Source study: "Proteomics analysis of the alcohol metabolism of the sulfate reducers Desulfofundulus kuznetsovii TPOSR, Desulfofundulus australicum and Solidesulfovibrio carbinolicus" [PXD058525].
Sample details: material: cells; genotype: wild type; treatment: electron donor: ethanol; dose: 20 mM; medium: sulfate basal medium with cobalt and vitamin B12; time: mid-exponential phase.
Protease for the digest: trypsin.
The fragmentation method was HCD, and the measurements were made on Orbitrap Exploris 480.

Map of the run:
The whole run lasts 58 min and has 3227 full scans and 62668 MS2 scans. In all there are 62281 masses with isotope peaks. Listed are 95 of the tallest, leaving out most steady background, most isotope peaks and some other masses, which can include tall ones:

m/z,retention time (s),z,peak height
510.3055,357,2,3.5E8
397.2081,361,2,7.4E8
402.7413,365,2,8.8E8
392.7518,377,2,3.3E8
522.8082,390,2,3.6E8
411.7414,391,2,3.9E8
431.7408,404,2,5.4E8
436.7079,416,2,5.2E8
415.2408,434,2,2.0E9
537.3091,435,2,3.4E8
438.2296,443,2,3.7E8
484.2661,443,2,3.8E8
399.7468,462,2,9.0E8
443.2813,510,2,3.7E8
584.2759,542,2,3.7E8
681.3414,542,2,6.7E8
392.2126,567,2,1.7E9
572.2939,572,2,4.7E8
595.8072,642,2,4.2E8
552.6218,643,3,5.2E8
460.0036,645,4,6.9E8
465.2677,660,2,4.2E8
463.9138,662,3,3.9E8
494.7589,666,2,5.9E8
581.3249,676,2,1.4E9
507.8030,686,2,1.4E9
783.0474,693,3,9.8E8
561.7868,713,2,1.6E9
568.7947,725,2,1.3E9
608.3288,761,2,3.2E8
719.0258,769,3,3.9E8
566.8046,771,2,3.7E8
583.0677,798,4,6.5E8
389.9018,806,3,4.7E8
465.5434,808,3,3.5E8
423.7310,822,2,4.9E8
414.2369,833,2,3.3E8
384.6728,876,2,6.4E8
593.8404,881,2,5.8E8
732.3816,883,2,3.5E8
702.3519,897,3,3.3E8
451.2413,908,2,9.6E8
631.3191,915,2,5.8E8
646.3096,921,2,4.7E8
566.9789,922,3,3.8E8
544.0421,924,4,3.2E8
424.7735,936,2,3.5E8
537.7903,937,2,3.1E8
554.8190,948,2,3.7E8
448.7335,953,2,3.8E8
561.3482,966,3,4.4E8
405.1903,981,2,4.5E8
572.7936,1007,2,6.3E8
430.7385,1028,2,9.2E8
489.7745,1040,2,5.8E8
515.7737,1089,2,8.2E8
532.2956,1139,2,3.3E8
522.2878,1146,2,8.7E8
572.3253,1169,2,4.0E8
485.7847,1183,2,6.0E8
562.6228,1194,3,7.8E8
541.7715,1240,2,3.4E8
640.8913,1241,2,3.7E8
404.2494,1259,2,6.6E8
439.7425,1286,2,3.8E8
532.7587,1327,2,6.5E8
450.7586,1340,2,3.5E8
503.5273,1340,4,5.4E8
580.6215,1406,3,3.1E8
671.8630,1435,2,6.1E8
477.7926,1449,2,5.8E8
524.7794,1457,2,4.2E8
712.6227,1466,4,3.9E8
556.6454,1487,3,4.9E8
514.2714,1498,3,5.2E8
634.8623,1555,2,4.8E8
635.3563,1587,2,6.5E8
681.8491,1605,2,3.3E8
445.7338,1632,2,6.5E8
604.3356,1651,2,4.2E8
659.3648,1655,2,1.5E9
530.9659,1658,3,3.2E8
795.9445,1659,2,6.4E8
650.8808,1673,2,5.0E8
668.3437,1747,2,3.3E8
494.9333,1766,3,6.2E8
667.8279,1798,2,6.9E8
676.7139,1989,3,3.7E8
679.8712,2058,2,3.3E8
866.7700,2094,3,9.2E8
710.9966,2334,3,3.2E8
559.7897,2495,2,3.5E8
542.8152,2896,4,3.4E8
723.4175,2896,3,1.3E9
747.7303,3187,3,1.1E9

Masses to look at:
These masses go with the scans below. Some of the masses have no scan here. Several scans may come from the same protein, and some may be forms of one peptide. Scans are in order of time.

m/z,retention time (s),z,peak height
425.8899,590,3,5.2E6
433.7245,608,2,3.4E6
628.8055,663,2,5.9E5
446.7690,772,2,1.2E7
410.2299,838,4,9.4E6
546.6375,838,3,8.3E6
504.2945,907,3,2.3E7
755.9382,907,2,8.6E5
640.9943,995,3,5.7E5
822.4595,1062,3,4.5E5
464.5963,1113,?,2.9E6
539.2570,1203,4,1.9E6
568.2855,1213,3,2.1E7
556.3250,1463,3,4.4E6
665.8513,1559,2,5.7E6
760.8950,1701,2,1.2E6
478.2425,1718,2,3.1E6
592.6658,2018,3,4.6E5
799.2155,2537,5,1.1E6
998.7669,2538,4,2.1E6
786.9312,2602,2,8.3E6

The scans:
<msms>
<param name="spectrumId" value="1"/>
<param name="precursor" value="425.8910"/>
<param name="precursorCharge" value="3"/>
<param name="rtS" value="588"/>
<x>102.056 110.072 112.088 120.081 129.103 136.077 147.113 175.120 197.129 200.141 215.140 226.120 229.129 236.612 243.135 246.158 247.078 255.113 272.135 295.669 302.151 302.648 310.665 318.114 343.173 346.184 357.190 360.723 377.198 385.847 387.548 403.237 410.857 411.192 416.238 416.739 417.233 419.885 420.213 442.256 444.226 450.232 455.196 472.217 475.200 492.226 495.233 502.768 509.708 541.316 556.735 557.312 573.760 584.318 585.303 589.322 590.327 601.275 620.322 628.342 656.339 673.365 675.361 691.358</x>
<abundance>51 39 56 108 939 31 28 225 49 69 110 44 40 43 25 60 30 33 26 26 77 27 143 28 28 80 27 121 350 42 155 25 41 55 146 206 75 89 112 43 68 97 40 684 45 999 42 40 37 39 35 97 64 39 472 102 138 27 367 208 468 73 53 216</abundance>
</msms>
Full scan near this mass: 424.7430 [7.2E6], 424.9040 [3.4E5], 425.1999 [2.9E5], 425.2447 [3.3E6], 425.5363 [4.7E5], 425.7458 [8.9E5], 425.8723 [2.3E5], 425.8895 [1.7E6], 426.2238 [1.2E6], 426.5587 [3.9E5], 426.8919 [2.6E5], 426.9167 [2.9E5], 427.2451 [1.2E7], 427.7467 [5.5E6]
Assignments:
175.120 y1
246.158 y2
377.198 y3
492.226 y4
620.322 y5
310.665 y5++
691.358 y6
346.184 y6++
502.768 y9++
387.548 y10+++
272.135 b2
343.173 b3
472.217 b4
236.612 b4++
585.303 b5
656.339 b6
450.232 b8++
229.129 y2-NH3
475.200 y4-NH3
302.151 y5-NH3++
255.113 b2-NH3
455.196 b4-NH3
444.226 a4
628.342 a6
419.885 prec-H2O+++
420.213 prec-NH3+++
200.141 int AK
215.140 int EI-CO
243.135 int EI
247.078 int DM
318.114 int DMA
357.190 int RAE
102.056 Imm-E
112.088 Imm-R-NH3
Call: DRAEIAKDMAR
P(correct): 99%
Source protein: ABC transporter ATP-binding protein (C3Y92_17515, A0A4P6HNV9, Solidesulfovibrio carbinolicus)

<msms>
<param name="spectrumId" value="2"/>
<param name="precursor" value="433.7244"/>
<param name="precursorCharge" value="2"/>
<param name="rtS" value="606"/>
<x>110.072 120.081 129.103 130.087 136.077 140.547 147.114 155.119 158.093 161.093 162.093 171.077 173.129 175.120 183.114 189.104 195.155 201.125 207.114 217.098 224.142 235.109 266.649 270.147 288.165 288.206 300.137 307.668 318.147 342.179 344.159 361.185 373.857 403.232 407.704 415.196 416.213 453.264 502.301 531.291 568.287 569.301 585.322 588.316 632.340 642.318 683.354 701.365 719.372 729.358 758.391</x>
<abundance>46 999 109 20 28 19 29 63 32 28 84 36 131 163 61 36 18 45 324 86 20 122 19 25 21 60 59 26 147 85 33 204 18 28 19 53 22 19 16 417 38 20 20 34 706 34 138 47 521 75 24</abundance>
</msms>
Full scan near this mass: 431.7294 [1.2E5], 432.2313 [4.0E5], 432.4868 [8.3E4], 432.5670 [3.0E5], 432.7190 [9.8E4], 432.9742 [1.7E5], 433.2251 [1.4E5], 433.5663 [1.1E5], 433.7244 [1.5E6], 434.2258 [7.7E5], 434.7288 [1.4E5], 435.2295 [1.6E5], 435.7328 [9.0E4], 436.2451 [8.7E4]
Assignments:
175.120 y1
361.185 y3
531.291 y5
632.340 y6
719.372 y7
235.109 b2
158.093 y1-NH3
344.159 y3-NH3
415.196 y4-NH3
307.668 y6-H2O++
701.365 y7-H2O
217.098 b2-H2O
318.147 b3-H2O
207.114 a2
173.129 int TV-CO
183.114 int TV-H2O
201.125 int TV
120.081 Imm-F
Call: FSTVAGER
P(correct): 99%
Source protein: Catalase (C3Y92_04790, A0A4P6HIF8, Solidesulfovibrio carbinolicus)

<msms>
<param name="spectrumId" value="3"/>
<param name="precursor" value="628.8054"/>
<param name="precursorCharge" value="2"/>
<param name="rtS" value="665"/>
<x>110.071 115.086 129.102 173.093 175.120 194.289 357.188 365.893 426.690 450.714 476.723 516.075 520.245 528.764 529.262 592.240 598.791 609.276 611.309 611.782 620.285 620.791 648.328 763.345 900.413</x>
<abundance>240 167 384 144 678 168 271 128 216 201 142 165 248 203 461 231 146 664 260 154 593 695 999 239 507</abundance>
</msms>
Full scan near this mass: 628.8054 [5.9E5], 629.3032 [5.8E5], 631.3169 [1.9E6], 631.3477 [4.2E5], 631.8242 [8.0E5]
Assignments:
175.120 y1
648.328 y5
763.345 y6
900.413 y7
450.714 y7++
528.764 y8++
357.188 b3
609.276 b5
426.690 b7++
520.245 y8-NH3++
592.240 b5-NH3
173.093 a2
620.285 prec-NH3++
110.071 Imm-H
620.791 prec-NH3++ isotope
Call: AERHDGWVMR
P(correct): 99%
Source protein: Glycosyltransferase 2-like domain-containing protein (C3Y92_19480, A0A4V0YRC3, Solidesulfovibrio carbinolicus)

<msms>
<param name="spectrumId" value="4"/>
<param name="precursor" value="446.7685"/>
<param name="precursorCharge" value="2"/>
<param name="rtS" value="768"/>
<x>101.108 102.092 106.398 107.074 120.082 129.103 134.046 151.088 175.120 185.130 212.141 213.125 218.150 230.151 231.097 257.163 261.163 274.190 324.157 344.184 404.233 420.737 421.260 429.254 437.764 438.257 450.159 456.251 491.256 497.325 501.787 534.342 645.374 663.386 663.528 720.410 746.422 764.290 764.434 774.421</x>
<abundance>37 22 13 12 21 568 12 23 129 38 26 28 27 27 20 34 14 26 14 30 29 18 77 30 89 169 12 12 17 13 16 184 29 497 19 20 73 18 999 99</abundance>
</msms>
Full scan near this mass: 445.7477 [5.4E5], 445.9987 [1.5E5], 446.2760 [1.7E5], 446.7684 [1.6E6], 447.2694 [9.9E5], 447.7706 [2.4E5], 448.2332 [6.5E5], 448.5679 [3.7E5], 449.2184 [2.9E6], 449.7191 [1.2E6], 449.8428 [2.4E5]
Assignments:
175.120 y1
274.190 y2
421.260 y3
534.342 y4
663.386 y5
764.434 y6
230.151 b2
257.163 y2-NH3
404.233 y3-NH3
645.374 y5-H2O
746.422 y6-H2O
212.141 b2-H2O
213.125 b2-NH3
101.108 a1
437.764 prec-H2O++
438.257 prec-NH3++
231.097 int TE
261.163 int LF
344.184 int TEL
491.256 int TELF
120.082 Imm-F
Call: KTELFVR
P(correct): 99%
Source protein: Catalase (C3Y92_04790, A0A4P6HIF8, Solidesulfovibrio carbinolicus)

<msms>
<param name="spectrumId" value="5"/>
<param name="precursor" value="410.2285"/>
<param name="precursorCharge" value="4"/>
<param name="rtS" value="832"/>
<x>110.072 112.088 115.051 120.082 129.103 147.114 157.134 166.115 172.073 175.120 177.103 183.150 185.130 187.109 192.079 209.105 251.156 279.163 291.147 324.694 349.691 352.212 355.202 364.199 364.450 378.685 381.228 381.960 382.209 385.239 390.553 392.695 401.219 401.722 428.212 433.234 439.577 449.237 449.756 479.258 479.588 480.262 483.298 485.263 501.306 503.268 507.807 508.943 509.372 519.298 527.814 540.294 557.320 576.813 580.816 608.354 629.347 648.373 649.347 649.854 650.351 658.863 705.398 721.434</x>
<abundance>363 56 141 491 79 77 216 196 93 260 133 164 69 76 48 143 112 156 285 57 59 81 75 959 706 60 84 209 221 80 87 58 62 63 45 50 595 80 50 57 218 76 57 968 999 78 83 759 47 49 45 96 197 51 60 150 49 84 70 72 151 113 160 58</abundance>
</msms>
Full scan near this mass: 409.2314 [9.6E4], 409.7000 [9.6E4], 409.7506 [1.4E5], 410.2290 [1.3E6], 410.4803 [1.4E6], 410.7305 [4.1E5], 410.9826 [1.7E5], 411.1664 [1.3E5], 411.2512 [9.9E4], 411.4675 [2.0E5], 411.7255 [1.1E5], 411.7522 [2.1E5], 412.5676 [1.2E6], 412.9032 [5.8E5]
Assignments:
175.120 y1
166.115 y2++
557.320 y4
279.163 y4++
385.239 y6++
527.814 y8++
352.212 y8+++
390.553 y9+++
658.863 y10++
439.577 y10+++
485.263 y11+++
364.199 y11++++
508.943 y12+++
381.960 y12++++
185.130 b2
540.294 y4-NH3
519.298 y8-NH3++
576.813 y9-NH3++
649.854 y10-H2O++
650.351 y10-NH3++
580.816 b10-H2O++
157.134 a2
209.105 int AH
110.072 Imm-H
112.088 Imm-R-NH3
120.082 Imm-F
364.450 y11++++ isotope
382.209 y12++++ isotope
Call: LAHFDREVIPERR
P(correct): 99%
Source protein: Catalase (C3Y92_04790, A0A4P6HIF8, Solidesulfovibrio carbinolicus)

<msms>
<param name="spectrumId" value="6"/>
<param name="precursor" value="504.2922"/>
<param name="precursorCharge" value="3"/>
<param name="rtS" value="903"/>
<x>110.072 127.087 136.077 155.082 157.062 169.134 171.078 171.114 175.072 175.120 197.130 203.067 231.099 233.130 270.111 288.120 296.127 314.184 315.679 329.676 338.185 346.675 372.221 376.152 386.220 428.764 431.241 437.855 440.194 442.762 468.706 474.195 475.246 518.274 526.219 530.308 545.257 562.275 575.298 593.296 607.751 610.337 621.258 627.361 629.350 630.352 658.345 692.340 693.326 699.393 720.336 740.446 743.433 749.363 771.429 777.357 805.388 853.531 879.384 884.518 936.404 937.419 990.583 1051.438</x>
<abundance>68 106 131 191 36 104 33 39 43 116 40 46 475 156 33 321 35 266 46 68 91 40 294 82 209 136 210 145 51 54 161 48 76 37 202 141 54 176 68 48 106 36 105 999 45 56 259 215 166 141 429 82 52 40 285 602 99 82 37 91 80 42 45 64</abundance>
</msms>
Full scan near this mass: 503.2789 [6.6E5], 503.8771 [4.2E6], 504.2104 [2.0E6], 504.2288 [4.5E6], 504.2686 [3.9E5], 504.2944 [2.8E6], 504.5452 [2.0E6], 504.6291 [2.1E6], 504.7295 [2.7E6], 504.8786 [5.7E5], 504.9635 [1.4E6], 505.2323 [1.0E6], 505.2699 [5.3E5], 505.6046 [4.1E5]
Assignments:
175.120 y1
431.241 y4
530.308 y5
627.361 y6
314.184 y6++
740.446 y7
853.531 y8
990.583 y9
699.393 y13++
171.114 b2
658.345 b6
329.676 b6++
771.429 b7
386.220 b7++
884.518 b8
442.762 b8++
610.337 y6-NH3
630.352 a6
743.433 a7
110.072 Imm-H
Call: LGVNHHLIPVNAAR
P(correct): 90%
Source protein: Catalase (C3Y92_04790, A0A4P6HIF8, Solidesulfovibrio carbinolicus)
Looks chimeric with: SDDRFVGPD [z=2] - b2 203.067, y2 231.099, y3 288.120, b4 474.195, b6 720.336, b7 777.357, y7 805.388

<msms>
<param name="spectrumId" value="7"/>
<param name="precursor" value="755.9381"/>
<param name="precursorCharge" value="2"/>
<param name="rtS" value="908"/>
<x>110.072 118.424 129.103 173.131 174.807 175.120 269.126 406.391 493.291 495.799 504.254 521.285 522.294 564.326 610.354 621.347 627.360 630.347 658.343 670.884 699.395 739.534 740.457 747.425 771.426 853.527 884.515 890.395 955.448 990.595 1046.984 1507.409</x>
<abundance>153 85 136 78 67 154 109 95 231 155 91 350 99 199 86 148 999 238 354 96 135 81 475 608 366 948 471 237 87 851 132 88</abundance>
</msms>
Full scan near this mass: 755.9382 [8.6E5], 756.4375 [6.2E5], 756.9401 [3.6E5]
Same neutral mass as scan 6, in a different charge state and at about the same time. Shared peaks include that scan's b6, b7, b8, y1, y6, y8, y9 and y13++.
Assignments:
175.120 y1
627.360 y6
853.527 y8
990.595 y9
495.799 y9++
564.326 y10++
621.347 y11++
670.884 y12++
699.395 y13++
521.285 b5
658.343 b6
771.426 b7
884.515 b8
504.254 b5-NH3
493.291 a5
630.347 a6
747.425 prec-NH3++
110.072 Imm-H
Call: LGVNHHLIPVNAAR
P(correct): 99%
Source protein: Catalase (C3Y92_04790, A0A4P6HIF8, Solidesulfovibrio carbinolicus)

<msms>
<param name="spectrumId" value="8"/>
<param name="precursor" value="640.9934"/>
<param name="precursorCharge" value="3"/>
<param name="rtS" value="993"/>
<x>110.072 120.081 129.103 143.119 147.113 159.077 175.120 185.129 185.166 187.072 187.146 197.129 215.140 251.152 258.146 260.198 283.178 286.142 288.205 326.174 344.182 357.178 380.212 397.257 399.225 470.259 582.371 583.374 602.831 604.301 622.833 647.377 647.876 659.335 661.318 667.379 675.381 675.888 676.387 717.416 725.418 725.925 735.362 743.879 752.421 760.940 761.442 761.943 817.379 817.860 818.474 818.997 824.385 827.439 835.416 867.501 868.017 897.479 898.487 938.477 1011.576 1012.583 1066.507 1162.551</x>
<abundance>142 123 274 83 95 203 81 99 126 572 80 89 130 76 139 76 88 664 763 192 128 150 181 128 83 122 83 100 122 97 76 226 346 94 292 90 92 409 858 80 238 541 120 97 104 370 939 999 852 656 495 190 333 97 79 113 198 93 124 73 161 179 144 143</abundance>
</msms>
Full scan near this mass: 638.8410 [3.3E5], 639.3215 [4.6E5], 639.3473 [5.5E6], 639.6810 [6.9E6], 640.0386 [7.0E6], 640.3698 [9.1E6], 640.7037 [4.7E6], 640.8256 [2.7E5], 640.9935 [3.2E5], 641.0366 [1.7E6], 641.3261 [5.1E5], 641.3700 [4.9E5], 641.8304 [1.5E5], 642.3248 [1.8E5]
Assignments:
175.120 y1
288.205 y2
380.212 y6++
743.879 y14++
1162.551 b12
817.379 b16++
735.362 y14-NH3++
835.416 y16-NH3++
120.081 Imm-F
Call: FSTVAGERGAADAERDIR
P(correct): 55%
Also possible: another sequence or form (confidence 45%)
Source protein: Catalase (C3Y92_04790, A0A4P6HIF8, Solidesulfovibrio carbinolicus), if the peptide is right
Looks chimeric with: GEVIAVGPGKLAEDGKHLK [z=3] - y1 147.113, b2 187.072, y2 260.198, b3 286.142, y3 397.257, b4 399.225, y8 897.479

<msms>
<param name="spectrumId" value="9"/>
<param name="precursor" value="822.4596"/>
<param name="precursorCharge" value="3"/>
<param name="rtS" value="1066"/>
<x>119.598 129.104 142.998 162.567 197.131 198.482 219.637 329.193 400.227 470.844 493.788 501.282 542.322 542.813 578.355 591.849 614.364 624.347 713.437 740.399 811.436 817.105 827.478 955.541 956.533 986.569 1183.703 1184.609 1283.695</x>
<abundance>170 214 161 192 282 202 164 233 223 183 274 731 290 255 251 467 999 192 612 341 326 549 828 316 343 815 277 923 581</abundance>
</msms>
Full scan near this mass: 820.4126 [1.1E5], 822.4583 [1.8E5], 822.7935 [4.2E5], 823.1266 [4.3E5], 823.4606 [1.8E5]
Assignments:
329.193 y3
400.227 y4
501.282 y5
614.364 y6
713.437 y7
827.478 y8
955.541 y9
1184.609 y11
1283.695 y12
740.399 y14++
986.569 b10
493.788 b10++
542.322 b11++
591.849 b12++
811.436 b16-NH3++
197.131 int PV
Call: TKKLTTNAGAPVVDNQNVLTAGPR
P(correct): 90%
Source protein: Catalase (C3Y92_04790, A0A4P6HIF8, Solidesulfovibrio carbinolicus)

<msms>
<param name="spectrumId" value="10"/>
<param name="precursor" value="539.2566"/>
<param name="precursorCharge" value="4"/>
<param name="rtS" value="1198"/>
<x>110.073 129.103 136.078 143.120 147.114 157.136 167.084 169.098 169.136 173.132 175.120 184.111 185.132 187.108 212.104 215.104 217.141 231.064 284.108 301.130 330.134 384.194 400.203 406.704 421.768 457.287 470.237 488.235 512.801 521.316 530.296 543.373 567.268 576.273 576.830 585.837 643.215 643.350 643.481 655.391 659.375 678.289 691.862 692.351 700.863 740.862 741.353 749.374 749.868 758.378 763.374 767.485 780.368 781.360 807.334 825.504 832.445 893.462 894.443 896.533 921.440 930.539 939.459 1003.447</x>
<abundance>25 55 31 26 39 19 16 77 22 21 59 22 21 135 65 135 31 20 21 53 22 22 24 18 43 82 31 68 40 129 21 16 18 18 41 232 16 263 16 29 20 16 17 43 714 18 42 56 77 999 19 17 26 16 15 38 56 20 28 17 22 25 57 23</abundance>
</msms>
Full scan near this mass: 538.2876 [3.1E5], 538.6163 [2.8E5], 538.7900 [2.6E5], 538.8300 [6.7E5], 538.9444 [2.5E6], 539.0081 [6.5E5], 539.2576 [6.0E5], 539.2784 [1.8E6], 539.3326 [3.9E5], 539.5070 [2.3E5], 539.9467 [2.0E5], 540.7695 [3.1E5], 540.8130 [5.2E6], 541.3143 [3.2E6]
Assignments: -
Call: no confident match

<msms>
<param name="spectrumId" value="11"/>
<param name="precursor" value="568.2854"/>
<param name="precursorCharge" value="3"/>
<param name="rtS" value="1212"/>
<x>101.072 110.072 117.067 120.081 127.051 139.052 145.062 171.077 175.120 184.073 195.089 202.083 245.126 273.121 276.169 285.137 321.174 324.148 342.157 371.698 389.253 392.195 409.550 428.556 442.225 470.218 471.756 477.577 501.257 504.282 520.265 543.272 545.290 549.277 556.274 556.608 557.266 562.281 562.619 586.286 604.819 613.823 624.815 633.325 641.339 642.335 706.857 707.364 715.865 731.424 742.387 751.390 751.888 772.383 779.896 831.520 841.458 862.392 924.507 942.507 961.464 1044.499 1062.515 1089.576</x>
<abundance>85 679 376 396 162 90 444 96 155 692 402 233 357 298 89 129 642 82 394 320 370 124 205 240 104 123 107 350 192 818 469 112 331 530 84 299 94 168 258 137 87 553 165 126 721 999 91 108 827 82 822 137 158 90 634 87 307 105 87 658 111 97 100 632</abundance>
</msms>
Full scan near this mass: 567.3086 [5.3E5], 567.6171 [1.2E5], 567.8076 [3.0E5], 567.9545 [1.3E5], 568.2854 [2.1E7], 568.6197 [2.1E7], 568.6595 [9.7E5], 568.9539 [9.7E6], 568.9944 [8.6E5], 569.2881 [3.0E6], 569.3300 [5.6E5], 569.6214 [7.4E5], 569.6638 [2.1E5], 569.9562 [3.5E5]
Assignments:
175.120 y1
276.169 y2
389.253 y3
504.282 y4
641.339 y5
321.174 y5++
742.387 y6
371.698 y6++
841.458 y7
942.507 y8
471.756 y8++
1089.576 y9
545.290 y9++
613.823 y10++
642.335 y11++
715.865 y12++
751.390 y13++
501.257 y13+++
779.896 y14++
520.265 y14+++
549.277 y15+++
145.062 b2
202.083 b3
273.121 b4
862.392 b9
961.464 b10
1062.515 b11
604.819 y10-H2O++
633.325 y11-H2O++
706.857 y12-H2O++
127.051 b2-H2O
184.073 b3-H2O
1044.499 b11-H2O
117.067 a2
245.126 a4
562.281 prec-H2O+++
195.089 int GH
285.137 int HF
342.157 int FGH
110.072 Imm-H
120.081 Imm-F
562.619 prec-H2O+++ isotope
707.364 y12-H2O++ isotope
751.888 y13++ isotope
Call: GSGAFGHFTVTHDITR
P(correct): 99%
Source protein: Catalase (C3Y92_04790, A0A4P6HIF8, Solidesulfovibrio carbinolicus)

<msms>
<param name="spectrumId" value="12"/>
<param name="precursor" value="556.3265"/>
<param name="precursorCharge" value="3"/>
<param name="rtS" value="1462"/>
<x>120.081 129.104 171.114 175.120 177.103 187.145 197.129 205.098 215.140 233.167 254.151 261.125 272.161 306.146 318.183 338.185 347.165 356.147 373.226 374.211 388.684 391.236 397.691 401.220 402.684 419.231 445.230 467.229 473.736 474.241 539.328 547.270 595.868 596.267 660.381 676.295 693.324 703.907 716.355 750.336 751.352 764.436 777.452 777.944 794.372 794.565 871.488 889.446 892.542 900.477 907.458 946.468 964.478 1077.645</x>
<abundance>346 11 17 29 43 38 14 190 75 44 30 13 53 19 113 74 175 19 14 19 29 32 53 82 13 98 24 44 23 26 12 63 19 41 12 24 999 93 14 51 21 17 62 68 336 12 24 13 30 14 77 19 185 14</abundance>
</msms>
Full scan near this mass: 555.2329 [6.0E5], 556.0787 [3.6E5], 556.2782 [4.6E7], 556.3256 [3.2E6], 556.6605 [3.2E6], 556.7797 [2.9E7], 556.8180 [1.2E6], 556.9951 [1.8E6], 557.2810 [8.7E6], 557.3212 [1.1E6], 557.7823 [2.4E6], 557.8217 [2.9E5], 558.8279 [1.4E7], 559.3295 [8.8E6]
Assignments:
175.120 y1
764.436 y6
892.542 y7
1077.645 y9
539.328 y9++
595.868 y10++
660.381 y11++
703.907 y12++
777.452 y13++
374.211 y6-NH3++
233.167 a2
120.081 Imm-F
Call: IFSEIGKKTELFVR
P(correct): 99%
Source protein: Catalase (C3Y92_04790, A0A4P6HIF8, Solidesulfovibrio carbinolicus)
Looks chimeric with: FGLTPEEYR [z=2] - b2 205.098, b3 318.183, y2 338.185, b4 419.231, y3 467.229, y5 693.324, y6 794.372, y7 907.458, y8 964.478

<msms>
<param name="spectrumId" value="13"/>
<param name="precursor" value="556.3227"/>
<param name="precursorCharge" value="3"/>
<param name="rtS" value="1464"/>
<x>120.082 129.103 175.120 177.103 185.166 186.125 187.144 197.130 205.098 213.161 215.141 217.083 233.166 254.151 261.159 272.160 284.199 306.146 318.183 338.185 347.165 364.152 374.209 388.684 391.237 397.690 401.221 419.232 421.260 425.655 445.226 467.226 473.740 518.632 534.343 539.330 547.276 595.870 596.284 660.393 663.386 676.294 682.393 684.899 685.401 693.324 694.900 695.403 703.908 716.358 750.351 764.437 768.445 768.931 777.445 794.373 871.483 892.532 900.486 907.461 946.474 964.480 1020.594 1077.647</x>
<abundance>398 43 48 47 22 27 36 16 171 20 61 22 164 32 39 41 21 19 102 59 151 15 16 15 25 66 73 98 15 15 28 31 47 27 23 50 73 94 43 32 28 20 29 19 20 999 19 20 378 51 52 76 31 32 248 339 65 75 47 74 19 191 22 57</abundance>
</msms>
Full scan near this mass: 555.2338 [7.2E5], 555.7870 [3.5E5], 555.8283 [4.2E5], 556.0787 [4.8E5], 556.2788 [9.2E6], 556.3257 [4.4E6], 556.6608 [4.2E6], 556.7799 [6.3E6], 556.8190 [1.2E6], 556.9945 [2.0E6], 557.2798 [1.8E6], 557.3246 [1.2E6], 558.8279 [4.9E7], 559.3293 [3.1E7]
The same precursor as scan 12 and at about the same time. Recurring here: that scan's y6, y7, y9, y9++, y10++, y11++, y12++ and y13++.
Assignments:
175.120 y1
421.260 y3
534.343 y4
663.386 y5
764.437 y6
892.532 y7
1077.647 y9
539.330 y9++
595.870 y10++
660.393 y11++
703.908 y12++
777.445 y13++
518.632 y13+++
261.159 b2
374.209 y6-NH3++
694.900 y12-H2O++
768.445 y13-H2O++
768.931 y13-NH3++
233.166 a2
364.152 int FSE
120.082 Imm-F
695.403 y12-H2O++ isotope
Call: IFSEIGKKTELFVR
P(correct): 90%
Source protein: Catalase (C3Y92_04790, A0A4P6HIF8, Solidesulfovibrio carbinolicus)
Looks chimeric with: FGLTPEEYR [z=2] - b2 205.098, b3 318.183, y2 338.185, b4 419.232, y3 467.226, y5 693.324, y6 794.373, y7 907.461, y8 964.480

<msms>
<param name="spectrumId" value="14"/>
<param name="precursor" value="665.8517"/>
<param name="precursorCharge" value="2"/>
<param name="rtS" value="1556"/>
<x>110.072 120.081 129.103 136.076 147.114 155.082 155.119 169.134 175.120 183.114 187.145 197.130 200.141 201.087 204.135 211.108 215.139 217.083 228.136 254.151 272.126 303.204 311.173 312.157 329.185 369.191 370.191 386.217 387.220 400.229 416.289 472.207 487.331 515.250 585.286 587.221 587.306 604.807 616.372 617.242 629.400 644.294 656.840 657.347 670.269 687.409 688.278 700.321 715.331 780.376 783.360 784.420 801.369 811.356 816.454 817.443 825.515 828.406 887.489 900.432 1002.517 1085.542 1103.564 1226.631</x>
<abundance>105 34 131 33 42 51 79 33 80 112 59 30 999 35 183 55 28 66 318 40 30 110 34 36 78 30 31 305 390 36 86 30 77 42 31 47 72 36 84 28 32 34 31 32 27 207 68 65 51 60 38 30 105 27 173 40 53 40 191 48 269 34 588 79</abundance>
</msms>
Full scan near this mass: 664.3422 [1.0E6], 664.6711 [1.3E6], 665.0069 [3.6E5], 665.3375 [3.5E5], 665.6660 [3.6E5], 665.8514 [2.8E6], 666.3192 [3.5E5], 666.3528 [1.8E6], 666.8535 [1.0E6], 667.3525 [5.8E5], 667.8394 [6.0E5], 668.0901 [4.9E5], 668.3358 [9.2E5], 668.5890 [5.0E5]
Assignments:
147.114 y1
204.135 y2
303.204 y3
416.289 y4
487.331 y5
616.372 y6
687.409 y7
816.454 y8
887.489 y9
1002.517 y10
1103.564 y11
228.136 b2
329.185 b3
515.250 b5
644.294 b6
715.331 b7
129.103 y1-H2O
211.108 b2-NH3
311.173 b3-H2O
312.157 b3-NH3
200.141 a2
656.840 prec-H2O++
187.145 int LT-CO
197.130 int LT-H2O
201.087 int AE
215.139 int LT
217.083 int TD
272.126 int AEA
657.347 prec-H2O++ isotope
Call: NLTDAEAEALVGK
P(correct): 99%
Source protein: Catalase (C3Y92_04790, A0A4P6HIF8, Solidesulfovibrio carbinolicus)

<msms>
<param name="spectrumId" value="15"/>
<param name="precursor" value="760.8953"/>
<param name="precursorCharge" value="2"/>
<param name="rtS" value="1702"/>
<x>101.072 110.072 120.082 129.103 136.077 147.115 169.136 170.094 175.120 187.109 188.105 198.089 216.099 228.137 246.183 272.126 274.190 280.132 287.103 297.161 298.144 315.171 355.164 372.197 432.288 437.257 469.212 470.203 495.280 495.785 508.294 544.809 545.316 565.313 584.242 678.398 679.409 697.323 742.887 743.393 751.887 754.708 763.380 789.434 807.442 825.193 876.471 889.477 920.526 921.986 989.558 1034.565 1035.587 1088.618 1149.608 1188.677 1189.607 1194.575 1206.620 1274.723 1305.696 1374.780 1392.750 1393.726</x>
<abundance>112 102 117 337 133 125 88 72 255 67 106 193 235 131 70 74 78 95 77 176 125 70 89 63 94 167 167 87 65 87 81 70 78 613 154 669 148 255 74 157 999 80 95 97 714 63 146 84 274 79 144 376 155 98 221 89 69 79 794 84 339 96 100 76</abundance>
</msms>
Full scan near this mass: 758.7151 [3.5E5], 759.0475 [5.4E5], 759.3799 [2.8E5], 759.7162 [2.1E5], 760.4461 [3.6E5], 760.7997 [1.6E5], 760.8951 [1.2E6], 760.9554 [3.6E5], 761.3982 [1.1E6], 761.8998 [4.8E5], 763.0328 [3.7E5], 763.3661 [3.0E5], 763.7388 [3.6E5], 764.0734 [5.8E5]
Assignments:
175.120 y1
274.190 y2
437.257 y3
508.294 y4
565.313 y5
678.398 y6
807.442 y7
920.526 y8
1034.565 y9
1149.608 y10
1206.620 y11
1305.696 y12
1392.750 y13
216.099 b2
315.171 b3
372.197 b4
789.434 y7-H2O
1189.607 y11-NH3
198.089 b2-H2O
297.161 b3-H2O
298.144 b3-NH3
355.164 b4-NH3
469.212 b5-H2O
584.242 b6-NH3
697.323 b7-NH3
101.072 a1
188.105 a2
751.887 prec-H2O++
187.109 int SV
228.137 int NL
272.126 int VGD
287.103 int GDN
136.077 Imm-Y
Call: QSVGDNLELGAYVR
P(correct): 99%
Source protein: ABC transporter ATP-binding protein (C3Y92_17515, A0A4P6HNV9, Solidesulfovibrio carbinolicus)
Looks chimeric with: RYATVGDIIVVSVK [z=2] - y1 147.115, y2 246.183, y4 432.288, b7 763.380, b10 1088.618, b12 1274.723

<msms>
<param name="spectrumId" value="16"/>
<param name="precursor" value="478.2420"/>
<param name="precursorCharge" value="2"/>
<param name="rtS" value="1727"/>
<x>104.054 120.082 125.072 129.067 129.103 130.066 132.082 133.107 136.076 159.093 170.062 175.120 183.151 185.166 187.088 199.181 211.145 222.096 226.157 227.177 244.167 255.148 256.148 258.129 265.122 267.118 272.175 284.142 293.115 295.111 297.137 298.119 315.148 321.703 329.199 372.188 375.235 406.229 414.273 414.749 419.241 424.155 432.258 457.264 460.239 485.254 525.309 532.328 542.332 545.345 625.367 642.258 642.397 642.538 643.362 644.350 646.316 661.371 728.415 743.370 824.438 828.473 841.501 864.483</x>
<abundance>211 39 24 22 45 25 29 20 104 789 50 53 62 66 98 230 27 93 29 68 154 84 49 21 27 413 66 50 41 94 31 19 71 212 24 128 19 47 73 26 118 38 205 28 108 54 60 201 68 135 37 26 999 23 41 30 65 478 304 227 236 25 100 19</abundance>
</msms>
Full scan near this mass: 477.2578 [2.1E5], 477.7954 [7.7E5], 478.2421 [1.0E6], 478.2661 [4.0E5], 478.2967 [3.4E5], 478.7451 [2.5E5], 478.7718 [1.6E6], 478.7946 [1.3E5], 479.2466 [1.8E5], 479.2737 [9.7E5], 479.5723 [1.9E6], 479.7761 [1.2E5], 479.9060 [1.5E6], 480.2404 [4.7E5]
Assignments:
175.120 y1
272.175 y2
419.241 y3
532.328 y4
661.371 y5
824.438 y6
295.111 b2
424.155 b3
255.148 y2-NH3
643.362 y5-H2O
644.350 y5-NH3
267.118 a2
104.054 Imm-M
120.082 Imm-F
136.076 Imm-Y
Call: MYELFPR
P(correct): 99%
Source protein: ABC transporter ATP-binding protein (C3Y92_17515, A0A4P6HNV9, Solidesulfovibrio carbinolicus)
Looks chimeric with: GAWPLGLSR [z=2] - b2 129.067, b3 315.148, y3 375.235, y4 432.258, y5 545.345, y6 642.397, y7 828.473

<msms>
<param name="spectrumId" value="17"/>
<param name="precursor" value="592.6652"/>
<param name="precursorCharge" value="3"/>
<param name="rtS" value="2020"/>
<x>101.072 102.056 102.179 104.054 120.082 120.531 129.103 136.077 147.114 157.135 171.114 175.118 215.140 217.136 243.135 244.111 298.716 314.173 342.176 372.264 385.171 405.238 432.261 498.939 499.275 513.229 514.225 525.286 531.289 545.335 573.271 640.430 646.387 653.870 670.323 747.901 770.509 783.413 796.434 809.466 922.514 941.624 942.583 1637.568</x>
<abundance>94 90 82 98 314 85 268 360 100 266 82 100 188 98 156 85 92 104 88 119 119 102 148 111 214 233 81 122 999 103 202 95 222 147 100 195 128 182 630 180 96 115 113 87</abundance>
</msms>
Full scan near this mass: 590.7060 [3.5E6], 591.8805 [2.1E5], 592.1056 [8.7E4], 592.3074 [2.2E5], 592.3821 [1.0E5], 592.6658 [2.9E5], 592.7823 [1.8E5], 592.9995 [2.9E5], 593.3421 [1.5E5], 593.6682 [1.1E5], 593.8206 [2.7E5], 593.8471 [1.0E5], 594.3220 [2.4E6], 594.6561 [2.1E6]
Assignments:
175.118 y1
432.261 y3
545.335 y4
646.387 y5
809.466 y6
747.901 y13++
498.939 y13+++
796.434 y14++
531.289 y14+++
783.413 b8
157.135 a2
573.271 int PFDAAA
102.056 Imm-E
120.082 Imm-F
136.077 Imm-Y
Call: ALPPFDAAALYTLKER
P(correct): 99%
Source protein: 1-acyl-sn-glycerol-3-phosphate acyltransferase (C3Y92_03665, A0A4P6HMQ1, Solidesulfovibrio carbinolicus)

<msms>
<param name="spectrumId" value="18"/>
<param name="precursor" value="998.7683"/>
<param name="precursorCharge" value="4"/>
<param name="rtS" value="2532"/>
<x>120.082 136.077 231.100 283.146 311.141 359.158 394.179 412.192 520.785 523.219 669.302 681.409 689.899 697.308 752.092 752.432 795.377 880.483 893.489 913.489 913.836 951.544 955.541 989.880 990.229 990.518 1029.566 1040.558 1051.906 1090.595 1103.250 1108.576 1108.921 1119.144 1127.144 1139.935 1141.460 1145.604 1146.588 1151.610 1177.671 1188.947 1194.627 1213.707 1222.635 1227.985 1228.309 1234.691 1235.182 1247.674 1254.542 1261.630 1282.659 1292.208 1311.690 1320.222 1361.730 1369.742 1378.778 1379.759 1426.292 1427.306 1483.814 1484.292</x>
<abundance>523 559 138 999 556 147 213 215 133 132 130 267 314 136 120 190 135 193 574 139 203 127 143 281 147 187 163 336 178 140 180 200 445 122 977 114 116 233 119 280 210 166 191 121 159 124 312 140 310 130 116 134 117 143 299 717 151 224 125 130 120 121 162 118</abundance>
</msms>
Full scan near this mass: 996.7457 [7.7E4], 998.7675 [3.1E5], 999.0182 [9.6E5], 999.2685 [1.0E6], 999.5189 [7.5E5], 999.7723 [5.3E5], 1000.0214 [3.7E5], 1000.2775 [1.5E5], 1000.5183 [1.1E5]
Assignments:
681.409 y6
893.489 y8
1040.558 y9
520.785 y9++
1378.778 y12
689.899 y12++
955.541 y16++
1127.144 y19++
1177.671 y20++
1234.691 y21++
1320.222 y23++
880.483 y23+++
1369.742 y24++
913.489 y24+++
1426.292 y25++
1483.814 y26++
1108.576 y29+++
1227.985 y32+++
311.141 b2
412.192 b3
669.302 b5
1141.460 b9
1254.542 b10
1282.659 b33+++
1151.610 y10-NH3
1311.690 y23-NH3++
394.179 b3-H2O
523.219 b4-H2O
283.146 a2
231.100 int TE
359.158 int TEQ
120.082 Imm-F
136.077 Imm-Y
1228.309 y32+++ isotope
1235.182 y21++ isotope
Call: FYTEQGNWDLVGNNTPVFFLRDPLKFPDLNHAVK
P(correct): 90%
Source protein: Catalase (C3Y92_04790, A0A4P6HIF8, Solidesulfovibrio carbinolicus)

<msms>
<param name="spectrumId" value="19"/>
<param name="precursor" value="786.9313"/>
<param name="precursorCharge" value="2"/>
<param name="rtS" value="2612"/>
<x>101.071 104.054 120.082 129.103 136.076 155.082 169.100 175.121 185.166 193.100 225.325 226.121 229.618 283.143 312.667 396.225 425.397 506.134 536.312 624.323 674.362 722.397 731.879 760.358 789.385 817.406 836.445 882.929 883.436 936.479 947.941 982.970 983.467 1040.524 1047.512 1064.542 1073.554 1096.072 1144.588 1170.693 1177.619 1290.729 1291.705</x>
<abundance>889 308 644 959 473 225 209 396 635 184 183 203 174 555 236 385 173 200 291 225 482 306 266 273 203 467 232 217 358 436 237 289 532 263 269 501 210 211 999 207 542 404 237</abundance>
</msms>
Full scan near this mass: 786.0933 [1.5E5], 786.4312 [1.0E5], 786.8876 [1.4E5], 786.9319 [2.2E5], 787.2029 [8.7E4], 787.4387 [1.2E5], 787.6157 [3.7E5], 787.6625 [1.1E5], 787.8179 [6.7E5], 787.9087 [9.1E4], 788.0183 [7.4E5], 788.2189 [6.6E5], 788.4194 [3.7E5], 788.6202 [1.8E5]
Assignments:
536.312 y4
722.397 y5
936.479 y7
1064.542 y8
1177.619 y9
1290.729 y10
155.082 b2
283.143 b3
396.225 b4
129.103 y1-H2O
1047.512 y8-NH3
101.071 Imm-Q
120.082 Imm-F
Call: GPQLLQDVWFLEK
P(correct): 99%
Source protein: Catalase (C3Y92_04790, A0A4P6HIF8, Solidesulfovibrio carbinolicus)

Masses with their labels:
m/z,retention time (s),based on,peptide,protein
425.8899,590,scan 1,DRAEIAKDMAR,ABC transporter ATP-binding protein (A0A4P6HNV9)
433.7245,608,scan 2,FSTVAGER,Catalase (A0A4P6HIF8)
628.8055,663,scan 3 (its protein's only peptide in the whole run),AERHDGWVMR,Glycosyltransferase 2-like domain-containing protein (A0A4V0YRC3) (rests on one peptide)
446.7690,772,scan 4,KTELFVR,Catalase (A0A4P6HIF8)
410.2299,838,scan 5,LAHFDREVIPERR,Catalase (A0A4P6HIF8)
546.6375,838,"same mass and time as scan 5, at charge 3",LAHFDREVIPERR,Catalase (A0A4P6HIF8)
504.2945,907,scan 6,LGVNHHLIPVNAAR,Catalase (A0A4P6HIF8)
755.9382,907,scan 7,LGVNHHLIPVNAAR,Catalase (A0A4P6HIF8)
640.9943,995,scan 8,FSTVAGERGAADAERDIR (uncertain),"Catalase (A0A4P6HIF8), if the peptide is right"
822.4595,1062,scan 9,TKKLTTNAGAPVVDNQNVLTAGPR,Catalase (A0A4P6HIF8)
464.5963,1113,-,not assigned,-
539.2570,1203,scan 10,not assigned,-
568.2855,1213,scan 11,GSGAFGHFTVTHDITR,Catalase (A0A4P6HIF8)
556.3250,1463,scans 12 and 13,IFSEIGKKTELFVR,Catalase (A0A4P6HIF8)
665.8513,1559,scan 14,NLTDAEAEALVGK,Catalase (A0A4P6HIF8)
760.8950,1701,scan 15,QSVGDNLELGAYVR,ABC transporter ATP-binding protein (A0A4P6HNV9)
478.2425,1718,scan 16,MYELFPR,ABC transporter ATP-binding protein (A0A4P6HNV9)
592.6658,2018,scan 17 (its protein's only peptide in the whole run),ALPPFDAAALYTLKER,1-acyl-sn-glycerol-3-phosphate acyltransferase (A0A4P6HMQ1) (rests on one peptide)
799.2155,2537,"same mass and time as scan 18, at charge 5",FYTEQGNWDLVGNNTPVFFLRDPLKFPDLNHAVK,Catalase (A0A4P6HIF8)
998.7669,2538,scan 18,FYTEQGNWDLVGNNTPVFFLRDPLKFPDLNHAVK,Catalase (A0A4P6HIF8)
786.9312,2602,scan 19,GPQLLQDVWFLEK,Catalase (A0A4P6HIF8)

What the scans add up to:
- Scans 1, 15 and 16: 3 peptides of ABC transporter ATP-binding protein (C3Y92_17515, A0A4P6HNV9, Solidesulfovibrio carbinolicus). These scans cover residues 93-106 and 108-125 of its 235 residues.
- Scans 2, 4, 5, 6, 7, 9, 11, 12, 13, 14, 18 and 19: 10 peptides of Catalase (C3Y92_04790, A0A4P6HIF8, Solidesulfovibrio carbinolicus). These scans cover residues 2-51, 56-71, 77-98, 114-147, 222-234 and 344-357 of its 484 residues. Scan 8 may belong here too.